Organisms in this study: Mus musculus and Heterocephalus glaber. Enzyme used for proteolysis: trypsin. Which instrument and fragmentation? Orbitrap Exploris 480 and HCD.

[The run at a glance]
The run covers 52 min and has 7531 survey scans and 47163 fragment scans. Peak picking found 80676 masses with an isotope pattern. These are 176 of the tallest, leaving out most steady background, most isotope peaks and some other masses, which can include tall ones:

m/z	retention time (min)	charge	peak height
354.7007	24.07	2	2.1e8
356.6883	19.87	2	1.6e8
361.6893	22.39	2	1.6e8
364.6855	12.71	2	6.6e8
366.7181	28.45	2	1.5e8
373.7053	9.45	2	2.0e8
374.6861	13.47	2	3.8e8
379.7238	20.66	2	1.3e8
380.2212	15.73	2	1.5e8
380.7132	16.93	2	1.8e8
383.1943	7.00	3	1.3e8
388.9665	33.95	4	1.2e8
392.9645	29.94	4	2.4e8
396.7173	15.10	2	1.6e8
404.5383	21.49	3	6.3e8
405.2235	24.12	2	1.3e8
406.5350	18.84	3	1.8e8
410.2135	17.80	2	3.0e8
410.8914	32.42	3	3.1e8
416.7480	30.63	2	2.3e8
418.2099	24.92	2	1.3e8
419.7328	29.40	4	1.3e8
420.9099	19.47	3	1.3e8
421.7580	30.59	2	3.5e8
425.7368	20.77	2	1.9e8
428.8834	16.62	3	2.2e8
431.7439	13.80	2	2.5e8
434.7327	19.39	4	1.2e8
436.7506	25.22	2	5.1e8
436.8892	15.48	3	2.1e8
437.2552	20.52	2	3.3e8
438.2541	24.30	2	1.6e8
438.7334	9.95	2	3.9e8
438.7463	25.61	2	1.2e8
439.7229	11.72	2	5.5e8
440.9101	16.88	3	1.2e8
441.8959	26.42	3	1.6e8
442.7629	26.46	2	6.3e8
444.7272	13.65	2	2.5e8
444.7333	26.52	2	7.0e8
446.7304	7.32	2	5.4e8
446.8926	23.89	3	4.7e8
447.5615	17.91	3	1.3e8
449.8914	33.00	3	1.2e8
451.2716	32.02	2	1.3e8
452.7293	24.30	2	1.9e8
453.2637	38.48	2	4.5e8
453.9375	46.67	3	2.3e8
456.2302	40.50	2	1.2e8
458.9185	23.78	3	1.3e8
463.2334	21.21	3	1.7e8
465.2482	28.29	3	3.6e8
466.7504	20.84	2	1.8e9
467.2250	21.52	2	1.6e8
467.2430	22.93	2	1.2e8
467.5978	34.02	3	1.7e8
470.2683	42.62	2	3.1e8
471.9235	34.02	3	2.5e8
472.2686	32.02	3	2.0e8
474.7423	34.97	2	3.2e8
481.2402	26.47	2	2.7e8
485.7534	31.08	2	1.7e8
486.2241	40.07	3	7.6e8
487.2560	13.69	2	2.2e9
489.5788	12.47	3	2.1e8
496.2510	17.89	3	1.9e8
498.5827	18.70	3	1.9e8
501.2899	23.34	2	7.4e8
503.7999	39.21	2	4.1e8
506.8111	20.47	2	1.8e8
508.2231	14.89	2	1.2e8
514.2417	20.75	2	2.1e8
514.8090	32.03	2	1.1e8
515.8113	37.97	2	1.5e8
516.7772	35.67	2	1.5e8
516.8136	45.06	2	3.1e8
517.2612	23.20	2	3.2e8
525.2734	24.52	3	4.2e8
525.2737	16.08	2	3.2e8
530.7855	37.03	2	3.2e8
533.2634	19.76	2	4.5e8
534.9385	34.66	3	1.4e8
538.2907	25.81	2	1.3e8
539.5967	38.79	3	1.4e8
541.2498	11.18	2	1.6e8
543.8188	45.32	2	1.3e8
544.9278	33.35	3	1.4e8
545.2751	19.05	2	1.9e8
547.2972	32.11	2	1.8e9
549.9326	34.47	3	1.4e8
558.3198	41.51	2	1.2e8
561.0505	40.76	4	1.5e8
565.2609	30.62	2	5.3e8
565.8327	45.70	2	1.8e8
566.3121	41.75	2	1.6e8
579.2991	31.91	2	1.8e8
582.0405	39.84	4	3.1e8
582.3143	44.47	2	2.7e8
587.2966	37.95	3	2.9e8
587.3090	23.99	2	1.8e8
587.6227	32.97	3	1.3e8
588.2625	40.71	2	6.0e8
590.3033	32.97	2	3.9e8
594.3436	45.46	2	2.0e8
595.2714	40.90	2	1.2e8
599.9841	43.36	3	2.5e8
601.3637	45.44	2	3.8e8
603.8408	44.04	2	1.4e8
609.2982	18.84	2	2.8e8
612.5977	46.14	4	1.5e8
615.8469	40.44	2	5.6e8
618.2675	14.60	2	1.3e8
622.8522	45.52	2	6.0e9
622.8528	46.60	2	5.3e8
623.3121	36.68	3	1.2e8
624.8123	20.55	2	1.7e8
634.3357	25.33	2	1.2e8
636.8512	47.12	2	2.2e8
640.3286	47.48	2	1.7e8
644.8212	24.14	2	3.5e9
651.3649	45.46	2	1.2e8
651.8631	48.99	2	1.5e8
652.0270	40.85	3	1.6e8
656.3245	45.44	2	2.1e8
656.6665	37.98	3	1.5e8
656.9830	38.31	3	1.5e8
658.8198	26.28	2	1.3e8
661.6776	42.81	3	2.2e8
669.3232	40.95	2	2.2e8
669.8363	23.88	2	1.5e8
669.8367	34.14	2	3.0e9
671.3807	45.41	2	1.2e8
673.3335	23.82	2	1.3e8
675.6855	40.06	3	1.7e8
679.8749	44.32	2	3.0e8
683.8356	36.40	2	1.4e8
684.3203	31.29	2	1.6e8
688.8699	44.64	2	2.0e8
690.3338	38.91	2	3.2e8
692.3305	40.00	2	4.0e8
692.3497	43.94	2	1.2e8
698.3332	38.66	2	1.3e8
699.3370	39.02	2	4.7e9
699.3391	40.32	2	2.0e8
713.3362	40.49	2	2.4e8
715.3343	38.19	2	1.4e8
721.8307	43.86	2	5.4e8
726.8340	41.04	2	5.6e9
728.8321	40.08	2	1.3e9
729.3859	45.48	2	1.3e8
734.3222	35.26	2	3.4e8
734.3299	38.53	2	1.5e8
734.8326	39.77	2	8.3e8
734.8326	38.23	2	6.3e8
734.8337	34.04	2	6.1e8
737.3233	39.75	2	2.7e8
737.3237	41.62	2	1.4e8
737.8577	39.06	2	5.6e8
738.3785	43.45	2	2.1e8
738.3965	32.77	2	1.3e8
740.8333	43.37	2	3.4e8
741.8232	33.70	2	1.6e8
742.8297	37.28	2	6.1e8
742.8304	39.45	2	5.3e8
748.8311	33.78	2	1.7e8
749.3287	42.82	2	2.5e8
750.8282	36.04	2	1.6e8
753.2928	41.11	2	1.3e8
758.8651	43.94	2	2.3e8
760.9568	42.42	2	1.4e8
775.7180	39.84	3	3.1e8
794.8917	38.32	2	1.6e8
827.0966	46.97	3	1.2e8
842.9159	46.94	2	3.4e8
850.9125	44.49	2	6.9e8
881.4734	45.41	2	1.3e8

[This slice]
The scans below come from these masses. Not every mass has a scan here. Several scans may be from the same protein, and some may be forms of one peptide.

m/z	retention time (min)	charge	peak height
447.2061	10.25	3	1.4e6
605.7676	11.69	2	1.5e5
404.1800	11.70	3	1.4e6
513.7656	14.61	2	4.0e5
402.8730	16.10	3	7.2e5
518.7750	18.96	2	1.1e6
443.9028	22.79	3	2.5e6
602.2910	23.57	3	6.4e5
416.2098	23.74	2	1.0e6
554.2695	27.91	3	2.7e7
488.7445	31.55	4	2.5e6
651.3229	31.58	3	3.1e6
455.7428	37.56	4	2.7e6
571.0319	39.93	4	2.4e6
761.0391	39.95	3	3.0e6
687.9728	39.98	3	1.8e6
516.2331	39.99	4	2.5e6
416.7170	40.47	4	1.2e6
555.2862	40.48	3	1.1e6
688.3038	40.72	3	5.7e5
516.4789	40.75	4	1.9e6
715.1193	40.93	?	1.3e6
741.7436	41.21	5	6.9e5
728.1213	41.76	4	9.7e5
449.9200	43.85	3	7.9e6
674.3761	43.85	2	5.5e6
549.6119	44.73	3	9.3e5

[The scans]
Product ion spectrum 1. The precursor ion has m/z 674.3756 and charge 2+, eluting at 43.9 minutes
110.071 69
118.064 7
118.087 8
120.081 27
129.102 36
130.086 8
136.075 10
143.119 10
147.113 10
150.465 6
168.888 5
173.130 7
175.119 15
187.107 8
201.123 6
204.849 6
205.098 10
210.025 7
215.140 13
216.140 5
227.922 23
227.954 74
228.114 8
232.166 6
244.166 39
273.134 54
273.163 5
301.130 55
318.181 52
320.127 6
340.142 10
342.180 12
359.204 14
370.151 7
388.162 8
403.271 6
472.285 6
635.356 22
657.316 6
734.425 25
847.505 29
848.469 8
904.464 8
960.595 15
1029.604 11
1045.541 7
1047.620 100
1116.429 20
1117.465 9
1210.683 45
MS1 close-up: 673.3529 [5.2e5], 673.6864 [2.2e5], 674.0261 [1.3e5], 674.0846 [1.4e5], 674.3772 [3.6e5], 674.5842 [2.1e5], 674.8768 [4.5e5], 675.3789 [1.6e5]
Sequences that fit:
- HYSLLVYIPSR (prob. 99%)
From: 1,4-alpha-glucan-branching enzyme (GBE1, A0A0P6J8N6, Heterocephalus glaber)
Fragment ions:
1047.62 → y9
110.07 → immonium H
301.13 → b2
273.13 → a2
318.18 → y5++
1210.68 → y10
847.51 → y7
734.43 → y6
635.36 → y5
175.12 → y1
960.60 → y8
359.20 → y3
342.18 → y3-NH3
1029.60 → y9-H2O
136.08 → immonium Y
388.16 → b3
370.15 → b3-H2O
173.13 → internal SL-CO
472.29 → y4
201.12 → internal SL

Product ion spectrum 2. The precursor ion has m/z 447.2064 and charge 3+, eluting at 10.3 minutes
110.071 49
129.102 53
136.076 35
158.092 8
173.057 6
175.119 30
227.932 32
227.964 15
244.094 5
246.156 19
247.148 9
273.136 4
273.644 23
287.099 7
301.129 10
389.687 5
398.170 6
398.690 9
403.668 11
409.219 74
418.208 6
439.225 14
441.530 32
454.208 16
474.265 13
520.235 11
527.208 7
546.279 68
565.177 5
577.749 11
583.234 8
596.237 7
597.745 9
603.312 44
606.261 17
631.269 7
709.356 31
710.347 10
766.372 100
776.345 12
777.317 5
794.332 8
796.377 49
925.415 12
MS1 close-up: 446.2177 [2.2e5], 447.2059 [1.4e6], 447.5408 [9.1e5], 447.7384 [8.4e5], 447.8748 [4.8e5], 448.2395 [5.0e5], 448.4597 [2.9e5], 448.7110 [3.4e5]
Sequences that fit:
- KGN[Deamidated]NESYHYAR (prob. 90%)
- KGNN[Deamidated]ESYHYAR (prob. 10%)
From: 1,4-alpha-glucan-branching enzyme (GBE1, A0A0P6J8N6, Heterocephalus glaber)
Fragment ions for the leading candidate:
409.22 → y3
546.28 → y4
110.07 → immonium H
796.38 → y6
136.08 → immonium Y
441.53 → prec-NH3+++
175.12 → y1
273.64 → y4++
246.16 → y2
606.26 → y10++
454.21 → y7-H2O++
925.42 → y7
520.24 → y8++
577.75 → y9++
301.13 → internal YH
398.69 → y6++
597.75 → y10-NH3++
794.33 → b7
158.09 → y1-NH3
287.10 → internal GN[Deamidated]N
527.21 → b5-NH3
631.27 → b6
173.06 → internal GN[Deamidated]
398.17 → b4-NH3
244.09 → internal NE
777.32 → b7-NH3
389.69 → y6-H2O++
273.14 → internal YH-CO

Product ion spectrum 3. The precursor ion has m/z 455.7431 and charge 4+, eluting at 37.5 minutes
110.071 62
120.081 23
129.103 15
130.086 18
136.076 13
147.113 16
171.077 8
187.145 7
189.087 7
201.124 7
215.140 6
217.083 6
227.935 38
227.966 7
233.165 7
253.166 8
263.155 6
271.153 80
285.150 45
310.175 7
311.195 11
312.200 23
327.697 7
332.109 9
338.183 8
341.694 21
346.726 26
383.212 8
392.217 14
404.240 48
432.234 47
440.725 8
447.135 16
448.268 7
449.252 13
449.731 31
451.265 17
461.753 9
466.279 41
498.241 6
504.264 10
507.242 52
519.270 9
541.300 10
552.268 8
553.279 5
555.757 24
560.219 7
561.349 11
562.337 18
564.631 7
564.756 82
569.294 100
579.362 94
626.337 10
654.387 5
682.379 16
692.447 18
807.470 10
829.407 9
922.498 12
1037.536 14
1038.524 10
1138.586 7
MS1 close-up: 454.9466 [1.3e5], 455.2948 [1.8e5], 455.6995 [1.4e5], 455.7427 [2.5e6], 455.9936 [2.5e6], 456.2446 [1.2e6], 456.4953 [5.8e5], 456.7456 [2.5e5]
Sequences that fit:
- RQFHLTDDDLLRYK (prob. 99%)
From: 1,4-alpha-glucan-branching enzyme (GBE1, A0A0P6J8N6, Heterocephalus glaber)
Fragment ions:
569.29 → b4
579.36 → y4
564.76 → b9++
110.07 → immonium H
507.24 → b8++
404.24 → y6++
432.23 → b3
285.15 → b4++
466.28 → y3
449.73 → b7++
346.73 → y5++
555.76 → b9-H2O++
120.08 → immonium F
341.69 → b5++
562.34 → y4-NH3
130.09 → y1-NH3
692.45 → y5
447.14 → internal TDDD
147.11 → y1
682.38 → b5
129.10 → y1-H2O
392.22 → b6++
1037.54 → y8
136.08 → immonium Y
449.25 → y3-NH3
922.50 → y7
561.35 → y4-H2O
807.47 → y6
504.26 → b12+++
626.34 → y10++
541.30 → a4
332.11 → internal TDD
519.27 → y8++
461.75 → y7++
383.21 → b6-H2O++
552.27 → b4-NH3
440.73 → b7-H2O++
1138.59 → y9
448.27 → y3-H2O
187.15 → internal LT-CO
310.18 → y2
189.09 → internal TD-CO
217.08 → internal TD
498.24 → b8-H2O++
215.14 → internal LT
654.39 → a5

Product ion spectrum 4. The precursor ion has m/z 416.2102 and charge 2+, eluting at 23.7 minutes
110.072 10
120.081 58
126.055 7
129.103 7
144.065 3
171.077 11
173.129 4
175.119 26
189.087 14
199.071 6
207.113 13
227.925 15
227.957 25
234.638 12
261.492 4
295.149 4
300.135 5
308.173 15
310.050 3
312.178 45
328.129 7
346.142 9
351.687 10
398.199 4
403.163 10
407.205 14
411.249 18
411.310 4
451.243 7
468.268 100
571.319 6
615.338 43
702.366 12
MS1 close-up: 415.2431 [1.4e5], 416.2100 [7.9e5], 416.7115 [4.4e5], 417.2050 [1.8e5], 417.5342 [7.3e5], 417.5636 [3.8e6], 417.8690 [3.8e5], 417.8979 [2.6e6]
Sequences that fit:
- ESFGVHR (prob. 99%)
From: 1,4-alpha-glucan-branching enzyme (GBE1, A0A0P6J8N6, Heterocephalus glaber)
Fragment ions:
468.27 → y4
120.08 → immonium F
312.18 → y2
615.34 → y5
175.12 → y1
411.25 → y3
308.17 → y5++
407.21 → prec-H2O++
189.09 → a2
702.37 → y6
234.64 → y4++
110.07 → immonium H
351.69 → y6++
403.16 → b4-H2O
346.14 → b3-H2O
451.24 → y4-NH3
199.07 → b2-H2O
295.15 → y2-NH3

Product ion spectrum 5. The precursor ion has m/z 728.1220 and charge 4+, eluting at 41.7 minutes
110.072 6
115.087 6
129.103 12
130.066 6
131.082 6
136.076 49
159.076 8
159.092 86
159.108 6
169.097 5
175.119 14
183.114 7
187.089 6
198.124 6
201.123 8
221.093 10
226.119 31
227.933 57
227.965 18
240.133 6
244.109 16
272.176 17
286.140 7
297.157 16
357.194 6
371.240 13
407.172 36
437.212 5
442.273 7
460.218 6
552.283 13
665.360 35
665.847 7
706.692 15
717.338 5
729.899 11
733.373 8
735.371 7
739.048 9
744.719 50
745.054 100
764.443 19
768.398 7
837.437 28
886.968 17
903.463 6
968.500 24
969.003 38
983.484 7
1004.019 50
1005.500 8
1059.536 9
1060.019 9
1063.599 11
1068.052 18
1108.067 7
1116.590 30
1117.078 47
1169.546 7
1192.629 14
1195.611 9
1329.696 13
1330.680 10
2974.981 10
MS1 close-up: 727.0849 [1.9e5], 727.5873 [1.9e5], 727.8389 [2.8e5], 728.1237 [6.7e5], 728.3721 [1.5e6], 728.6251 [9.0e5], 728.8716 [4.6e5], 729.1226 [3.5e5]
Sequences that fit:
- YGWLSAPQAYVSEKHEGNKVITFER (prob. 99%)
From: 1,4-alpha-glucan-branching enzyme (GBE1, A0A0P6J8N6, Heterocephalus glaber)
Fragment ions:
745.05 → y19+++ M+1
159.09 → immonium W
1004.02 → y17++
744.72 → y19+++
136.08 → immonium Y
969.00 → y16++ M+1
407.17 → b3
665.36 → y5
226.12 → y3++
1116.59 → y19++
837.44 → y14++
968.50 → y16++
764.44 → y6
1068.05 → y18++
886.97 → y15++
297.16 → internal APQ
244.11 → internal GW
175.12 → y1
1192.63 → y10
1329.70 → y11
552.28 → y4
1063.60 → y9
221.09 → b2
1059.54 → y18-NH3++
1195.61 → y21++
159.08 → internal SA
201.12 → internal LS
768.40 → y20+++
183.11 → internal LS-H2O
1108.07 → y19-NH3++
131.08 → internal SA-CO
110.07 → immonium H
357.19 → internal GWL
460.22 → internal PQAY
169.10 → internal AP

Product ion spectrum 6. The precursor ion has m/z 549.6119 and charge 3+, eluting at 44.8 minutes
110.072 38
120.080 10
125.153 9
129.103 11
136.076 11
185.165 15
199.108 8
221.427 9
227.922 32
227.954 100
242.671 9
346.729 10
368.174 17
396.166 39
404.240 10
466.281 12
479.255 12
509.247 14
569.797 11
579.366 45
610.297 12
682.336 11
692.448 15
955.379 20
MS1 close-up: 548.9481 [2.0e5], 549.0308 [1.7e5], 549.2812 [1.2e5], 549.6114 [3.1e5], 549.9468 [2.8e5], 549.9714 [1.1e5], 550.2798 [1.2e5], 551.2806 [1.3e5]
Against scan 3, this peptide measures about 173.13 Da lighter. The peaks in common include scan 3's y3, y4, y5, y5++ and y6++. Shifted by that mass: scan 3's b4 to 396.17 (b3 here), b5 to 509.25 (b4 here).
Sequences that fit:
- [Gln->pyro-Glu]-QFHLTDDDLLRYK (prob. 99%)
From: 1,4-alpha-glucan-branching enzyme (GBE1, A0A0P6J8N6, Heterocephalus glaber)
Fragment ions:
579.37 → y4
396.17 → b3
110.07 → immonium H
955.38 → b8
368.17 → a3
692.45 → y5
509.25 → b4
610.30 → b5
466.28 → y3
569.80 → y9++
129.10 → y1-H2O
136.08 → immonium Y
346.73 → y5++
120.08 → immonium F
404.24 → y6++

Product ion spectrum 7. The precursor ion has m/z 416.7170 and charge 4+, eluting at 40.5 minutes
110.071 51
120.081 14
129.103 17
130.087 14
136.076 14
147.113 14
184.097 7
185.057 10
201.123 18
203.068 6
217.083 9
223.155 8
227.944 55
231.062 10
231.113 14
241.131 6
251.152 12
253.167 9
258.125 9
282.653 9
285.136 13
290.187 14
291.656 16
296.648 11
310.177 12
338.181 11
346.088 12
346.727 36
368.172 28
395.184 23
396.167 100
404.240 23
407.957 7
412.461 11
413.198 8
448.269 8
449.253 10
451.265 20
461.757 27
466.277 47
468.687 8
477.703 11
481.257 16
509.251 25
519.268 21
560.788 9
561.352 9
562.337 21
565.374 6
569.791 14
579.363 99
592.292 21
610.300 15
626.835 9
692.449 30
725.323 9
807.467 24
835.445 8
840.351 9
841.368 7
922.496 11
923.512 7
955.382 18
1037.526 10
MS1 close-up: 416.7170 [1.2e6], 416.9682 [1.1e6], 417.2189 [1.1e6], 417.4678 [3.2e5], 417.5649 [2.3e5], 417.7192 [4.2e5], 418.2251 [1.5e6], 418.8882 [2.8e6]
Compared with scan 6, this peptide measures about 17.03 Da heavier. The peaks in common include scan 6's y3, y4, y5, y5++, y6++ and y9++. Moved by the same mass: that scan's b3 to 413.20.
Sequences that fit:
- QFHLTDDDLLRYK (prob. 99%)
From: 1,4-alpha-glucan-branching enzyme (GBE1, A0A0P6J8N6, Heterocephalus glaber)
Fragment ions:
396.17 → b3-NH3
579.36 → y4
110.07 → immonium H
466.28 → y3
346.73 → y5++
692.45 → y5
461.76 → y7++
509.25 → b4-NH3
807.47 → y6
395.18 → b3-H2O
404.24 → y6++
562.34 → y4-NH3
519.27 → y8++
955.38 → b8-NH3
129.10 → y1-H2O
610.30 → b5-NH3
120.08 → immonium F
569.79 → y9++
136.08 → immonium Y
290.19 → y4++
147.11 → y1
130.09 → y1-NH3
285.14 → internal FH
346.09 → internal DDD
310.18 → y2
251.15 → internal HL
412.46 → prec-NH3++++
922.50 → y7
477.70 → b8-H2O++
1037.53 → y8
449.25 → y3-NH3
231.06 → internal DD
725.32 → b6-NH3
840.35 → b7-NH3
217.08 → internal TD
258.13 → b2-H2O
561.35 → y4-H2O
560.79 → y9-H2O++
413.20 → b3
223.16 → internal HL-CO
448.27 → y3-H2O
203.07 → internal DD-CO

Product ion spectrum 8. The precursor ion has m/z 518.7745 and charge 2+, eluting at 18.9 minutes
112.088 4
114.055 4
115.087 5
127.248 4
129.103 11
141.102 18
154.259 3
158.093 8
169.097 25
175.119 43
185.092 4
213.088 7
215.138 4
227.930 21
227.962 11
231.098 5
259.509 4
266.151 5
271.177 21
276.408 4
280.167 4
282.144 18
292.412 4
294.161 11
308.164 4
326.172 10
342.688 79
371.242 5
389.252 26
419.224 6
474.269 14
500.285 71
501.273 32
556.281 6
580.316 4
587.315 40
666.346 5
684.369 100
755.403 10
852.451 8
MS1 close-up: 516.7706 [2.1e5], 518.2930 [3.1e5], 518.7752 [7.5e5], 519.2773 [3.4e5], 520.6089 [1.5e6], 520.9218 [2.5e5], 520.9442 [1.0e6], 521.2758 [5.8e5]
Sequences that fit:
- [Acetyl]-AAPAPPASQGK (prob. 99%)
From: 1,4-alpha-glucan-branching enzyme (GBE1, A0A0P6J8N6, Heterocephalus glaber)
Fragment ions:
684.37 → y7
342.69 → y7++
587.32 → y6
169.10 → internal AP
141.10 → internal AP-CO
282.14 → b3
129.10 → y1-H2O
294.16 → y6++
755.40 → y8
852.45 → y9
419.22 → y4
266.15 → internal PAP
185.09 → b2
114.06 → b1

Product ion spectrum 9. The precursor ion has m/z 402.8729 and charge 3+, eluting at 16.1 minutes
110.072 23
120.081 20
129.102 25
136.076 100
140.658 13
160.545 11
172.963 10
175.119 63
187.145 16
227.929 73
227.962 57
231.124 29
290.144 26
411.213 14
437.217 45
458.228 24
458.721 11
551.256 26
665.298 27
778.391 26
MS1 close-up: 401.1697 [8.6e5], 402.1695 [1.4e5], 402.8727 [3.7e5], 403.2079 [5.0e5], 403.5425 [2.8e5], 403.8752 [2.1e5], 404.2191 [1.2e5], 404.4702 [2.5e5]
Sequences that fit:
- YKHLNNFDR (prob. 99%)
From: 1,4-alpha-glucan-branching enzyme (GBE1, A0A0P6J8N6, Heterocephalus glaber)
Fragment ions:
136.08 → immonium Y
175.12 → y1
437.22 → y3
665.30 → y5
551.26 → y4
778.39 → y6
290.14 → y2
458.23 → y7++
110.07 → immonium H
120.08 → immonium F
411.21 → b3-H2O

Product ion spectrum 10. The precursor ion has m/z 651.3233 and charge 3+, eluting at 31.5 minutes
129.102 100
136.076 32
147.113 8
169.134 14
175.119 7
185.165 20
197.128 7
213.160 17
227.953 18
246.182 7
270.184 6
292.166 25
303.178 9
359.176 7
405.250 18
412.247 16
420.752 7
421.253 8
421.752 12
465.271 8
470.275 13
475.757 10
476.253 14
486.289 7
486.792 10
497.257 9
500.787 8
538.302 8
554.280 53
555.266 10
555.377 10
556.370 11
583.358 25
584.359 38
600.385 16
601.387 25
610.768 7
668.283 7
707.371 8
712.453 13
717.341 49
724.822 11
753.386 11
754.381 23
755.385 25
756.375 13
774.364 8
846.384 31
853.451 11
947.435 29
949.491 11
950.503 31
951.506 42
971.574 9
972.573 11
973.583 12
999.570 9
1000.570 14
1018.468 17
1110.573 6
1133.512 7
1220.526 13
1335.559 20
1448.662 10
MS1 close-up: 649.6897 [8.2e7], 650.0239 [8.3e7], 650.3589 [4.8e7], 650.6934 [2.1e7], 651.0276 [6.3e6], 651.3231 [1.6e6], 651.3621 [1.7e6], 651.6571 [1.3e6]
Sequences that fit:
- YKIVLDSDATEYGGHQR (prob. 99%)
From: 1,4-alpha-glucan-branching enzyme (GBE1, A0A0P6J8N6, Heterocephalus glaber)
Fragment ions:
554.28 → y5
717.34 → y6
136.08 → immonium Y
846.38 → y7
947.44 → y8
292.17 → b2
1335.56 → y12
405.25 → b3
1018.47 → y9
600.39 → b5-NH3
1220.53 → y11
724.82 → y13++
1448.66 → y13
497.26 → y4
303.18 → y2
774.36 → y14++
359.18 → y6++
1133.51 → y10
668.28 → y12++
610.77 → y11++
175.12 → y1

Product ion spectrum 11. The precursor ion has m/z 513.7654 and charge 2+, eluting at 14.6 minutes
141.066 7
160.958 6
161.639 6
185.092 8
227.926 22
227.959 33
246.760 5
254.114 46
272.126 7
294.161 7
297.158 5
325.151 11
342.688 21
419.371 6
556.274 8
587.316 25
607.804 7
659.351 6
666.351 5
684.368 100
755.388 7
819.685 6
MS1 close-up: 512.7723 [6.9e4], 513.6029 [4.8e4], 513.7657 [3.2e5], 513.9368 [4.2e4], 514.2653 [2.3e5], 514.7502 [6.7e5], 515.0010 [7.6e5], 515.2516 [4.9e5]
Sequences that fit:
- [Acetyl]-AASAPPASQGK (prob. 90%)
From: a variant or close relative of 1,4-alpha-glucan-branching enzyme (GBE1, A0A0P6J8N6, Heterocephalus glaber)
Fragment ions:
684.37 → y7
254.11 → b3-H2O
587.32 → y6
342.69 → y7++
325.15 → b4-H2O
185.09 → b2
272.13 → b3
294.16 → y6++

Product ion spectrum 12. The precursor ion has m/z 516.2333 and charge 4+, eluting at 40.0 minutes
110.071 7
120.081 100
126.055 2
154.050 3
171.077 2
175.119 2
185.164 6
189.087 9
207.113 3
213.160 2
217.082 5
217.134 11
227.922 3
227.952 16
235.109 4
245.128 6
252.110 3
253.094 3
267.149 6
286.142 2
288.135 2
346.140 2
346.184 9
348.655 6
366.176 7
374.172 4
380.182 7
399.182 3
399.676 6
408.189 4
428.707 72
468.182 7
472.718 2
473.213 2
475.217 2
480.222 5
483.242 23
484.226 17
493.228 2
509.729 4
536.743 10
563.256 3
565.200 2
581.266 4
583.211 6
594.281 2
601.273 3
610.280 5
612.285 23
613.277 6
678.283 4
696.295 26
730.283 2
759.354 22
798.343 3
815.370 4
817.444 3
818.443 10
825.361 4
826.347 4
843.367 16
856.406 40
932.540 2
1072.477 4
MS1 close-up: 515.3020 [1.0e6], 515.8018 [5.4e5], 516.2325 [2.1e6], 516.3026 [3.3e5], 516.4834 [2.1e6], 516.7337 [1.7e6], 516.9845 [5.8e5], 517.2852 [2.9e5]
Sequences that fit:
- LDHNTDFFSEPFEHNGR (prob. 99%)
From: 1,4-alpha-glucan-branching enzyme (GBE1, A0A0P6J8N6, Heterocephalus glaber)
Fragment ions:
120.08 → immonium F
428.71 → y7++
856.41 → y7
696.30 → b6
612.29 → y5
483.24 → y4
759.35 → y6
484.23 → y8-H2O++
843.37 → b7
217.13 → internal PF-CO
536.74 → y9++
189.09 → internal TD-CO
346.18 → y3
468.18 → internal DHNT
366.18 → b3
380.18 → y6++
110.07 → immonium H
245.13 → internal PF
348.66 → b6++
217.08 → internal TD
610.28 → y10++
480.22 → b4
374.17 → internal EPF
678.28 → b6-H2O
581.27 → b5
1072.48 → y9
235.11 → internal FS
825.36 → b7-H2O
826.35 → b7-NH3
815.37 → a7
563.26 → b5-H2O
252.11 → internal HN
253.09 → internal DH
601.27 → y10-H2O++
207.11 → internal FS-CO
175.12 → y1
594.28 → y5-H2O
493.23 → y8++
286.14 → y7+++

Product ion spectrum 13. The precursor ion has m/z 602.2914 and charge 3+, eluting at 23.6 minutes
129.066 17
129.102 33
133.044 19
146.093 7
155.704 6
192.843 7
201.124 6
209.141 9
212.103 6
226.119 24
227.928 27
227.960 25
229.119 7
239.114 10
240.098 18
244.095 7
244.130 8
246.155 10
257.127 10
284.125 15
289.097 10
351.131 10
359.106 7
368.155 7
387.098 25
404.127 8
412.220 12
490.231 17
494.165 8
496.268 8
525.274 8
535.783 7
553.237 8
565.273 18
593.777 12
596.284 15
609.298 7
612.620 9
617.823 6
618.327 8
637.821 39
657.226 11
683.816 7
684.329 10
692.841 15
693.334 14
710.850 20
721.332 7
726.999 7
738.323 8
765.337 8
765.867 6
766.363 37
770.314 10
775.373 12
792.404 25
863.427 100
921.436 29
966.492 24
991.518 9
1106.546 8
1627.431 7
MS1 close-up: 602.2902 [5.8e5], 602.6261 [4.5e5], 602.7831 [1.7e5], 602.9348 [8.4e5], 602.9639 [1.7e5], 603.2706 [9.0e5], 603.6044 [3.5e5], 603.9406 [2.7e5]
Sequences that fit:
- QQQGEANKENIRQDF (prob. 99%)
From: Pre-mRNA-splicing factor SPF27 (Bcas2, G5ATE6, Heterocephalus glaber)
Fragment ions:
766.36 → y13-NH3++
921.44 → y7
792.40 → y6
710.85 → y12++
565.27 → y4
240.10 → b2-NH3
596.28 → prec-H2O+++
775.37 → y6-NH3
239.11 → b2-H2O
257.13 → b2
618.33 → y10++ M+1
738.32 → b7-H2O
553.24 → b5-H2O
525.27 → y8++
368.16 → b3-NH3
609.30 → y10-NH3++
617.82 → y10++
765.87 → y13-H2O++

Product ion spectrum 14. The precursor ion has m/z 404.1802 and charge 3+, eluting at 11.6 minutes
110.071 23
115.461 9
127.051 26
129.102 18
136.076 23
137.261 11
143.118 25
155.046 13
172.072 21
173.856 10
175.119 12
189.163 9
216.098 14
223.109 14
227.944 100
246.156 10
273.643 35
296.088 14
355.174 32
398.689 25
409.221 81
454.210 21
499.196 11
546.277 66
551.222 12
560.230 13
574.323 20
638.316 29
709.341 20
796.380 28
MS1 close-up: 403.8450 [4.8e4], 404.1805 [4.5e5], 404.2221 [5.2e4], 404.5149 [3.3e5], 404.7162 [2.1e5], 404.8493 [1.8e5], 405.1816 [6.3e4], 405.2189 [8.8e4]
Relative to scan 2, this peptide measures about 129.08 Da lighter. Shared peaks include scan 2's y1, y2, y3, y4, y4++, y6 and y6++.
Sequences that fit:
- GNNESYHYAR (prob. 99%)
From: 1,4-alpha-glucan-branching enzyme (GBE1, A0A0P6J8N6, Heterocephalus glaber)
Fragment ions:
409.22 → y3
546.28 → y4
273.64 → y4++
355.17 → y5++
796.38 → y6
398.69 → y6++
136.08 → immonium Y
110.07 → immonium H
454.21 → y7-H2O++
172.07 → b2
709.34 → y5
155.05 → b2-NH3
551.22 → internal SYHY
175.12 → y1
246.16 → y2

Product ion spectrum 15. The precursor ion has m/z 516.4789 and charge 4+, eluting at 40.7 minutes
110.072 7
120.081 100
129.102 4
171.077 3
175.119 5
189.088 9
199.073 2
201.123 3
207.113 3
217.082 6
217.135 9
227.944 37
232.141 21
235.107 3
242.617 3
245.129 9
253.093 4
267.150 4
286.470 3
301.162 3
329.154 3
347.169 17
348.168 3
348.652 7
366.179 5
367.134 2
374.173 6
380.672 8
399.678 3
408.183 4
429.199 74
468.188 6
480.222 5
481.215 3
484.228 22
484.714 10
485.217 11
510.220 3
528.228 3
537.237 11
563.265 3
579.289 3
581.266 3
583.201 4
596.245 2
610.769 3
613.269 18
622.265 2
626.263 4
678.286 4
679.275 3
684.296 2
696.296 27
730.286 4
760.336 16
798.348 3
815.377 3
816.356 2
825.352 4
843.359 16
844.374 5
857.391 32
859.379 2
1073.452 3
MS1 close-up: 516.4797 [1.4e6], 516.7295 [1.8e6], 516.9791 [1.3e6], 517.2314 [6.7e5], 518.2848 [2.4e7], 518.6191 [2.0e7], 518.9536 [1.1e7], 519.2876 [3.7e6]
Against scan 12, the neutral mass is about 0.98 Da heavier. Recurring here: that scan's b3, b4, b5, b6, b6++, b7 and y1. Moved by the same mass, divided by the ion's charge: scan 12's y3 to 347.17, y4 to 484.23, y5 to 613.27, y6 to 760.34, y6++ to 380.67.
Sequences that fit:
- LDHNTDFFSEPFEHN[Deamidated]GR (prob. 99%)
From: 1,4-alpha-glucan-branching enzyme (GBE1, A0A0P6J8N6, Heterocephalus glaber)
Fragment ions:
120.08 → immonium F
429.20 → y7++
857.39 → y7
696.30 → b6
484.23 → y4
232.14 → y2
613.27 → y5
347.17 → y3
843.36 → b7
760.34 → y6
537.24 → y9++
485.22 → y8-H2O++ M+1
484.71 → y8-H2O++
217.14 → internal PF-CO
189.09 → internal TD-CO
245.13 → internal PF
380.67 → y6++
110.07 → immonium H
348.65 → b6++
217.08 → internal TD
468.19 → internal DHNT
374.17 → internal EPF
366.18 → b3
175.12 → y1
480.22 → b4
678.29 → b6-H2O
825.35 → b7-H2O
253.09 → internal DH
679.28 → b6-NH3
348.17 → b3-H2O
235.11 → internal FS
242.62 → y4++
207.11 → internal FS-CO
610.77 → y10++
581.27 → b5
286.47 → y7+++
528.23 → y9-H2O++
201.12 → a2
596.25 → y5-NH3
367.13 → internal DHN
199.07 → internal TD-H2O

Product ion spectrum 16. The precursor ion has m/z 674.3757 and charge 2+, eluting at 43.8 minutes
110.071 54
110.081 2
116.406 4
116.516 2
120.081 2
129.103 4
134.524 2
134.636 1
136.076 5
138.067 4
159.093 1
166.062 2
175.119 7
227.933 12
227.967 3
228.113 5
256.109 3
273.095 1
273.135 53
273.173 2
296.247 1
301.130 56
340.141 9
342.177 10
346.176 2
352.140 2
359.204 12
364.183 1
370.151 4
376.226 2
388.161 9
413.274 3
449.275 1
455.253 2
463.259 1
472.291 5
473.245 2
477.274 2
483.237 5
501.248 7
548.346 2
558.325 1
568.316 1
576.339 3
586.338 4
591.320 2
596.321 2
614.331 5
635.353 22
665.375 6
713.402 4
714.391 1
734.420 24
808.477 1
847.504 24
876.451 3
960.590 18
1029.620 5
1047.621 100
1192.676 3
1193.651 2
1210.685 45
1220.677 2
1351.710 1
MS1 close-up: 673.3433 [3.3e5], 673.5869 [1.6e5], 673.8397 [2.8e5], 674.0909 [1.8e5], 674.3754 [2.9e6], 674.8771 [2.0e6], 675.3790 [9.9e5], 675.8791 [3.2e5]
The same precursor as scan 1 and at about the same time. Recurring here: that scan's y3, y4, y5, y6, y7, y8, y9 and y10.
Sequences that fit:
- HYSLLVYIPSR (prob. 99%)
From: 1,4-alpha-glucan-branching enzyme (GBE1, A0A0P6J8N6, Heterocephalus glaber)
Fragment ions:
1047.62 → y9
301.13 → b2
110.07 → immonium H
273.14 → a2
1210.69 → y10
847.50 → y7
734.42 → y6
635.35 → y5
960.59 → y8
359.20 → y3
342.18 → y3-NH3
388.16 → b3
175.12 → y1
501.25 → b4
665.38 → prec-H2O++
1029.62 → y9-H2O
483.24 → b4-H2O
136.08 → immonium Y
614.33 → b5
472.29 → y4
713.40 → b6
370.15 → b3-H2O
586.34 → a5
413.27 → internal SLLV
1192.68 → y10-H2O
477.27 → internal YSLL
376.23 → internal LVY
1193.65 → y10-NH3
596.32 → b5-H2O

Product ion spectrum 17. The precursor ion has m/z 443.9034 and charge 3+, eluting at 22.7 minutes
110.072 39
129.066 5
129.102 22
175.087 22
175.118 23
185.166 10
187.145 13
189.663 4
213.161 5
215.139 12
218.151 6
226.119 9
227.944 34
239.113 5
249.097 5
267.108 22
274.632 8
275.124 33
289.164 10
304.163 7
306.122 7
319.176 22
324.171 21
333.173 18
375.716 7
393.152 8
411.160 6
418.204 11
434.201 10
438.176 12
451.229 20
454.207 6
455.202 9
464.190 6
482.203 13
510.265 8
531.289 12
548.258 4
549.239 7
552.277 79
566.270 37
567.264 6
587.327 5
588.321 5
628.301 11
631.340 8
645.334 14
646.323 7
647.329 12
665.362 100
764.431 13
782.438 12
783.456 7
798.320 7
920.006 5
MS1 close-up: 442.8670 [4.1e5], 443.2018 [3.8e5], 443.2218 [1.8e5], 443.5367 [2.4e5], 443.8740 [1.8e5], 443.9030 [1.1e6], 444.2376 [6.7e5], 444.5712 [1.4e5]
Relative to scan 5, the neutral mass is about 1579.77 Da lighter. Recurring here: scan 5's y1, y3++, y4, y5 and y6.
Sequences that fit:
- HEGNKVITFER (prob. 99%)
From: 1,4-alpha-glucan-branching enzyme (GBE1, A0A0P6J8N6, Heterocephalus glaber)
Fragment ions:
665.36 → y5
552.28 → y4
110.07 → immonium H
566.27 → b5
275.12 → b5-NH3++
175.12 → y1
267.11 → b2
324.17 → b6-H2O++
451.23 → y3
333.17 → b6++
764.43 → y6
187.15 → internal IT-CO
438.18 → b4
647.33 → b6-H2O
215.14 → internal IT
185.17 → internal VI-CO
434.20 → y3-NH3
226.12 → y3++
274.63 → b5-H2O++
549.24 → b5-NH3
306.12 → b3-H2O
304.16 → y2
239.11 → a2
249.10 → b2-H2O
213.16 → internal VI
548.26 → b5-H2O

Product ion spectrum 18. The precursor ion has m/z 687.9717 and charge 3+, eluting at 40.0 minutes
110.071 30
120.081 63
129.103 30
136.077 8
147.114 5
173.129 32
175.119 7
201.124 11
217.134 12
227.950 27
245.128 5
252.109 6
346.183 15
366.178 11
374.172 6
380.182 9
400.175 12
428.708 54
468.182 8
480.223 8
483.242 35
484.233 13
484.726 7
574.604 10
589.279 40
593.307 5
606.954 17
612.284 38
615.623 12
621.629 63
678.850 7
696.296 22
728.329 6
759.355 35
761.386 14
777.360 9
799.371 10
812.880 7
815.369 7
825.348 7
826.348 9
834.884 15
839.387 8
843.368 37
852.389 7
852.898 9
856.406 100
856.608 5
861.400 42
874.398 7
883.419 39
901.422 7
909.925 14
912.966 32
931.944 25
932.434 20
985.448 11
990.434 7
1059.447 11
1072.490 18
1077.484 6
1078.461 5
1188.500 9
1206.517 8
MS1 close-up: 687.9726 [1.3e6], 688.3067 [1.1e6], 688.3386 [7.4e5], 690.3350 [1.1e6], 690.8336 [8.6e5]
Same neutral mass as scan 12, in a different charge state and at about the same time. Shared peaks include scan 12's y3, y4, y5, y6, y6++, y7, y7++ and y9.
Sequences that fit:
- LDHNTDFFSEPFEHNGR (prob. 99%)
From: 1,4-alpha-glucan-branching enzyme (GBE1, A0A0P6J8N6, Heterocephalus glaber)
Fragment ions:
856.41 → y7
120.08 → immonium F
428.71 → y7++
612.28 → y5
843.37 → b7
483.24 → y4
759.36 → y6
110.07 → immonium H
696.30 → b6
1072.49 → y9
346.18 → y3
217.13 → internal PF-CO
1059.45 → b9-H2O
985.45 → y8
201.12 → a2
366.18 → b3
1188.50 → b10-H2O
380.18 → y6++
826.35 → b7-NH3
839.39 → y7-NH3
480.22 → b4
468.18 → internal DHNT
1206.52 → b10
175.12 → y1
990.43 → b8
815.37 → a7
825.35 → b7-H2O
252.11 → internal HN
374.17 → internal EPF
245.13 → internal PF

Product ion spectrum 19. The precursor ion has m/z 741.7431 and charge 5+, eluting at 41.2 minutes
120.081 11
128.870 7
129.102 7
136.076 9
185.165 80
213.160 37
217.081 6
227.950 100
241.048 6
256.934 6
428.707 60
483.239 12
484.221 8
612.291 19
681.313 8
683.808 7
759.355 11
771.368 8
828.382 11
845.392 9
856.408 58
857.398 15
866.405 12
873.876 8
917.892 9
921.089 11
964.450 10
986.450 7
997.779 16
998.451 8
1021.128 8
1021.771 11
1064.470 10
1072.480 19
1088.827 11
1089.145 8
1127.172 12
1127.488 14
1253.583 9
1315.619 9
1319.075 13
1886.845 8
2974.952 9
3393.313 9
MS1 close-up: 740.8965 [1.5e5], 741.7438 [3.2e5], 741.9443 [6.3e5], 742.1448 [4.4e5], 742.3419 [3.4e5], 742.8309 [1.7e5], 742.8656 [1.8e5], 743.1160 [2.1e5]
Sequences that fit:
- IVLDSDATEYGGHQRLDHNTDFFSEPFEHNGR at M+1 (prob. 65%)
- IVLDSDATEYGGHQRLDHN[Deamidated]TDFFSEPFEHNGR (prob. 20%)
From: 1,4-alpha-glucan-branching enzyme (GBE1, A0A0P6J8N6, Heterocephalus glaber)
Fragment ions for the leading candidate:
185.17 → a2
428.71 → y7++
856.41 → y7
213.16 → b2
612.29 → y5
1072.48 → y9
866.41 → y22+++
483.24 → y4
828.38 → y20+++
759.36 → y6
120.08 → immonium F
136.08 → immonium Y
1021.13 → y26+++
484.22 → y8-H2O++
683.81 → y11++
217.08 → internal TD

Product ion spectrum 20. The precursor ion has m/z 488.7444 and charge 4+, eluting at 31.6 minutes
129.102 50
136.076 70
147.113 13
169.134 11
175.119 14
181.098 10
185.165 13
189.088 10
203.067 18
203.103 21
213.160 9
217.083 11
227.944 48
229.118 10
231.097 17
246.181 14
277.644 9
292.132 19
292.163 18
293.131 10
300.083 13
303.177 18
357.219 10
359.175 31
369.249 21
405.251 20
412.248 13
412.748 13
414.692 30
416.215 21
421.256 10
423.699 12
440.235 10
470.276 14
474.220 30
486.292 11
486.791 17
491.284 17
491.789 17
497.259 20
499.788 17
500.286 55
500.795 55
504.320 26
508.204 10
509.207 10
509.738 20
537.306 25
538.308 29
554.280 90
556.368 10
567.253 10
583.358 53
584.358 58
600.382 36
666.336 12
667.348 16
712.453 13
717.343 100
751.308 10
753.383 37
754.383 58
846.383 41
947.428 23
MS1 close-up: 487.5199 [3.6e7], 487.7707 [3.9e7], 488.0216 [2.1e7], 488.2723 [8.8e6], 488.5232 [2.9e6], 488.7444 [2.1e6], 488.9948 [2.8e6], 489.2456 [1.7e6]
The same neutral mass as scan 10, in a different charge state and at about the same time. The peaks in common include that scan's y1, y2, y4, y5, y6, y6++, y7 and y8.
Sequences that fit:
- YKIVLDSDATEYGGHQR (prob. 99%)
From: 1,4-alpha-glucan-branching enzyme (GBE1, A0A0P6J8N6, Heterocephalus glaber)
Fragment ions:
717.34 → y6
554.28 → y5
136.08 → immonium Y
846.38 → y7
600.38 → b5-NH3
359.18 → y6++
474.22 → y8++
414.69 → y7-H2O++
504.32 → b4
947.43 → y8
203.10 → internal TE-CO
405.25 → b3
509.74 → y9++
497.26 → y4
203.07 → internal DS
292.16 → b2
303.18 → y2
231.10 → internal TE
175.12 → y1
185.17 → internal IV-CO
423.70 → y7++
229.12 → internal LD
567.25 → y10++
440.24 → y3
277.64 → y5++
213.16 → internal IV
Probably co-isolated: RLEALKESAPVSEYQVK/4 at m/z 487.52, with y1 147.11, y2 246.18, b4 470.28, y4 537.31, b5 583.36, y6 753.38

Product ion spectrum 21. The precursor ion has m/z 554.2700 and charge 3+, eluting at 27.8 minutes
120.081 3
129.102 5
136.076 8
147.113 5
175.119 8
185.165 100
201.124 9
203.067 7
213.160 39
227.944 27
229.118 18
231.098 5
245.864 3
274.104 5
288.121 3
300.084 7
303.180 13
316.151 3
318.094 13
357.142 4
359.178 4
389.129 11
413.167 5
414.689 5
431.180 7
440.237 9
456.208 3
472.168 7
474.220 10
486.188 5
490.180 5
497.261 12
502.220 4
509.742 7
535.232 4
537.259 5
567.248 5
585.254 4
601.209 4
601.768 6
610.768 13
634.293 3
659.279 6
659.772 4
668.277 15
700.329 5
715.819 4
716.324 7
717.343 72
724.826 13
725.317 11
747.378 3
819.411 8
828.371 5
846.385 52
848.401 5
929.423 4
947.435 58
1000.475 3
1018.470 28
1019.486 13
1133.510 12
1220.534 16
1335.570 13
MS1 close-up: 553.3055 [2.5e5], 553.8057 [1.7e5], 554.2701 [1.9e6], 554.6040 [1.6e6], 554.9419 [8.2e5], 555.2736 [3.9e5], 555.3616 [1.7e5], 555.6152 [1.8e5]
Against scan 10, this peptide measures about 291.16 Da lighter. Shared peaks include scan 10's y8, y9, y10, y11, y11++, y12, y12++ and y13++.
Sequences that fit:
- IVLDSDATEYGGHQR (prob. 99%)
From: 1,4-alpha-glucan-branching enzyme (GBE1, A0A0P6J8N6, Heterocephalus glaber)
Fragment ions:
185.17 → a2
717.34 → y6
947.44 → y8
846.39 → y7
213.16 → b2
1018.47 → y9
229.12 → internal LD
1220.53 → y11
668.28 → y12++
610.77 → y11++
318.09 → internal DSD
724.83 → y13++
1335.57 → y12
303.18 → y2
1133.51 → y10
497.26 → y4
389.13 → internal DSDA
474.22 → y8++
201.12 → internal LD-CO
440.24 → y3
136.08 → immonium Y
175.12 → y1
300.08 → internal DSD-H2O
431.18 → internal LDSD
509.74 → y9++
716.32 → y13-H2O++ M+1
203.07 → internal DS
601.77 → y11-H2O++
659.28 → y12-H2O++
828.37 → y7-H2O
231.10 → internal TE
274.10 → internal SDA
414.69 → y7-H2O++
567.25 → y10++
537.26 → y5-NH3
715.82 → y13-H2O++
929.42 → y8-H2O
359.18 → y6++
659.77 → y12-NH3++
316.15 → internal LDS
288.12 → internal DAT

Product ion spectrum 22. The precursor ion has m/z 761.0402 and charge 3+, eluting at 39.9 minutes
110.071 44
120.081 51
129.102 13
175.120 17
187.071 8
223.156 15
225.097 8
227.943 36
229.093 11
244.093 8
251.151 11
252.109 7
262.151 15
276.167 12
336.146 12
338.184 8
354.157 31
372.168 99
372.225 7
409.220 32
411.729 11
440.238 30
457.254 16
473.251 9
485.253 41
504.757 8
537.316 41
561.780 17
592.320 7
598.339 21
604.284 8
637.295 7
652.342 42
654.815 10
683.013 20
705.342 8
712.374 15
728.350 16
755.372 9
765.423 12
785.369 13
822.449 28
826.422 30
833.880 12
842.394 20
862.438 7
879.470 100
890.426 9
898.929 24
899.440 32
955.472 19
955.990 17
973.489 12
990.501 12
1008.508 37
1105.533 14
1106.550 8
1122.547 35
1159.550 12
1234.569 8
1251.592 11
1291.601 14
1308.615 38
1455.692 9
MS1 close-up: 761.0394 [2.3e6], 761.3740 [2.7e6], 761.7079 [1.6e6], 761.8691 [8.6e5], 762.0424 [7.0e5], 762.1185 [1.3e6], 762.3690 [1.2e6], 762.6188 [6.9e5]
Sequences that fit:
- FSHILNNFGENEGGIDKFSR (prob. 99%)
From: 1,4-alpha-glucan-branching enzyme (GBE1, A0A0P6J8N6, Heterocephalus glaber)
Fragment ions:
879.47 → y8
372.17 → b3
120.08 → immonium F
110.07 → immonium H
652.34 → y5
537.32 → y4
485.25 → b4
1308.62 → y12
1008.51 → y9
1122.55 → y10
409.22 → y3
354.16 → b3-H2O
440.24 → y8++
826.42 → b7
822.45 → y7
898.93 → y16++
598.34 → b5
842.39 → y15++
955.47 → y17++
175.12 → y1
561.78 → y10++
728.35 → y13++
457.25 → a4
223.16 → internal HI-CO
262.15 → y2
712.37 → b6
1105.53 → y10-NH3
1291.60 → y12-NH3
785.37 → y14++
973.49 → b8
765.42 → y6
990.50 → y9-H2O
1159.55 → b10
833.88 → y15-NH3++
251.15 → internal HI
229.09 → internal NN
411.73 → y7++
1251.59 → y11
654.82 → y12++
890.43 → y16-NH3++
755.37 → prec-NH3+++
1455.69 → y13
225.10 → internal SH
187.07 → internal GE
338.18 → internal SHI
244.09 → internal EN
1234.57 → y11-NH3
504.76 → y9++
637.30 → b11++
862.44 → y8-NH3

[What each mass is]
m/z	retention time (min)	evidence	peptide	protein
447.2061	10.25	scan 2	KGN[Deamidated]NESYHYAR (site uncertain)	GBE1
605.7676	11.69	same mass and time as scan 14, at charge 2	GNNESYHYAR	GBE1
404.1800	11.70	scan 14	GNNESYHYAR	GBE1
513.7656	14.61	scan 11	[Acetyl]-AASAPPASQGK	a variant or close relative of GBE1
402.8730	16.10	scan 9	YKHLNNFDR	GBE1
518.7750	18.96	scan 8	[Acetyl]-AAPAPPASQGK	GBE1
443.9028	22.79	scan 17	HEGNKVITFER	GBE1
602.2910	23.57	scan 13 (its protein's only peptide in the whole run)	QQQGEANKENIRQDF	Bcas2 (rests on one peptide)
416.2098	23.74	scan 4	ESFGVHR	GBE1
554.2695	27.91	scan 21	IVLDSDATEYGGHQR	GBE1
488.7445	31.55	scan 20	YKIVLDSDATEYGGHQR	GBE1
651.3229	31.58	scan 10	YKIVLDSDATEYGGHQR	GBE1
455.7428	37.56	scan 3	RQFHLTDDDLLRYK	GBE1
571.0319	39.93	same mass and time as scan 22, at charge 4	FSHILNNFGENEGGIDKFSR	GBE1
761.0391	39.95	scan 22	FSHILNNFGENEGGIDKFSR	GBE1
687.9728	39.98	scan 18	LDHNTDFFSEPFEHNGR	GBE1
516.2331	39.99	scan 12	LDHNTDFFSEPFEHNGR	GBE1
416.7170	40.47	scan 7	QFHLTDDDLLRYK	GBE1
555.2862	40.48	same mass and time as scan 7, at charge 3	QFHLTDDDLLRYK	GBE1
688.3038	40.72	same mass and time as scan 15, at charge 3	LDHNTDFFSEPFEHN[Deamidated]GR	GBE1
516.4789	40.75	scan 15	LDHNTDFFSEPFEHN[Deamidated]GR	GBE1
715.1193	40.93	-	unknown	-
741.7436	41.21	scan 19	IVLDSDATEYGGHQRLDHNTDFFSEPFEHNGR at M+1 (uncertain)	GBE1
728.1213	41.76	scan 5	YGWLSAPQAYVSEKHEGNKVITFER	GBE1
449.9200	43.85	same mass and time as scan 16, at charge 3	HYSLLVYIPSR	GBE1
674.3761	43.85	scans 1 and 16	HYSLLVYIPSR	GBE1
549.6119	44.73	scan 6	[Gln->pyro-Glu]-QFHLTDDDLLRYK	GBE1

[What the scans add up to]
- Scans 1, 2, 3, 4, 5, 6, 7, 8, 9, 10, 11, 12, 14, 15, 16, 17, 18, 19, 20, 21 and 22: 16 peptides of 1,4-alpha-glucan-branching enzyme (GBE1, A0A0P6J8N6, Heterocephalus glaber) or of its close relatives.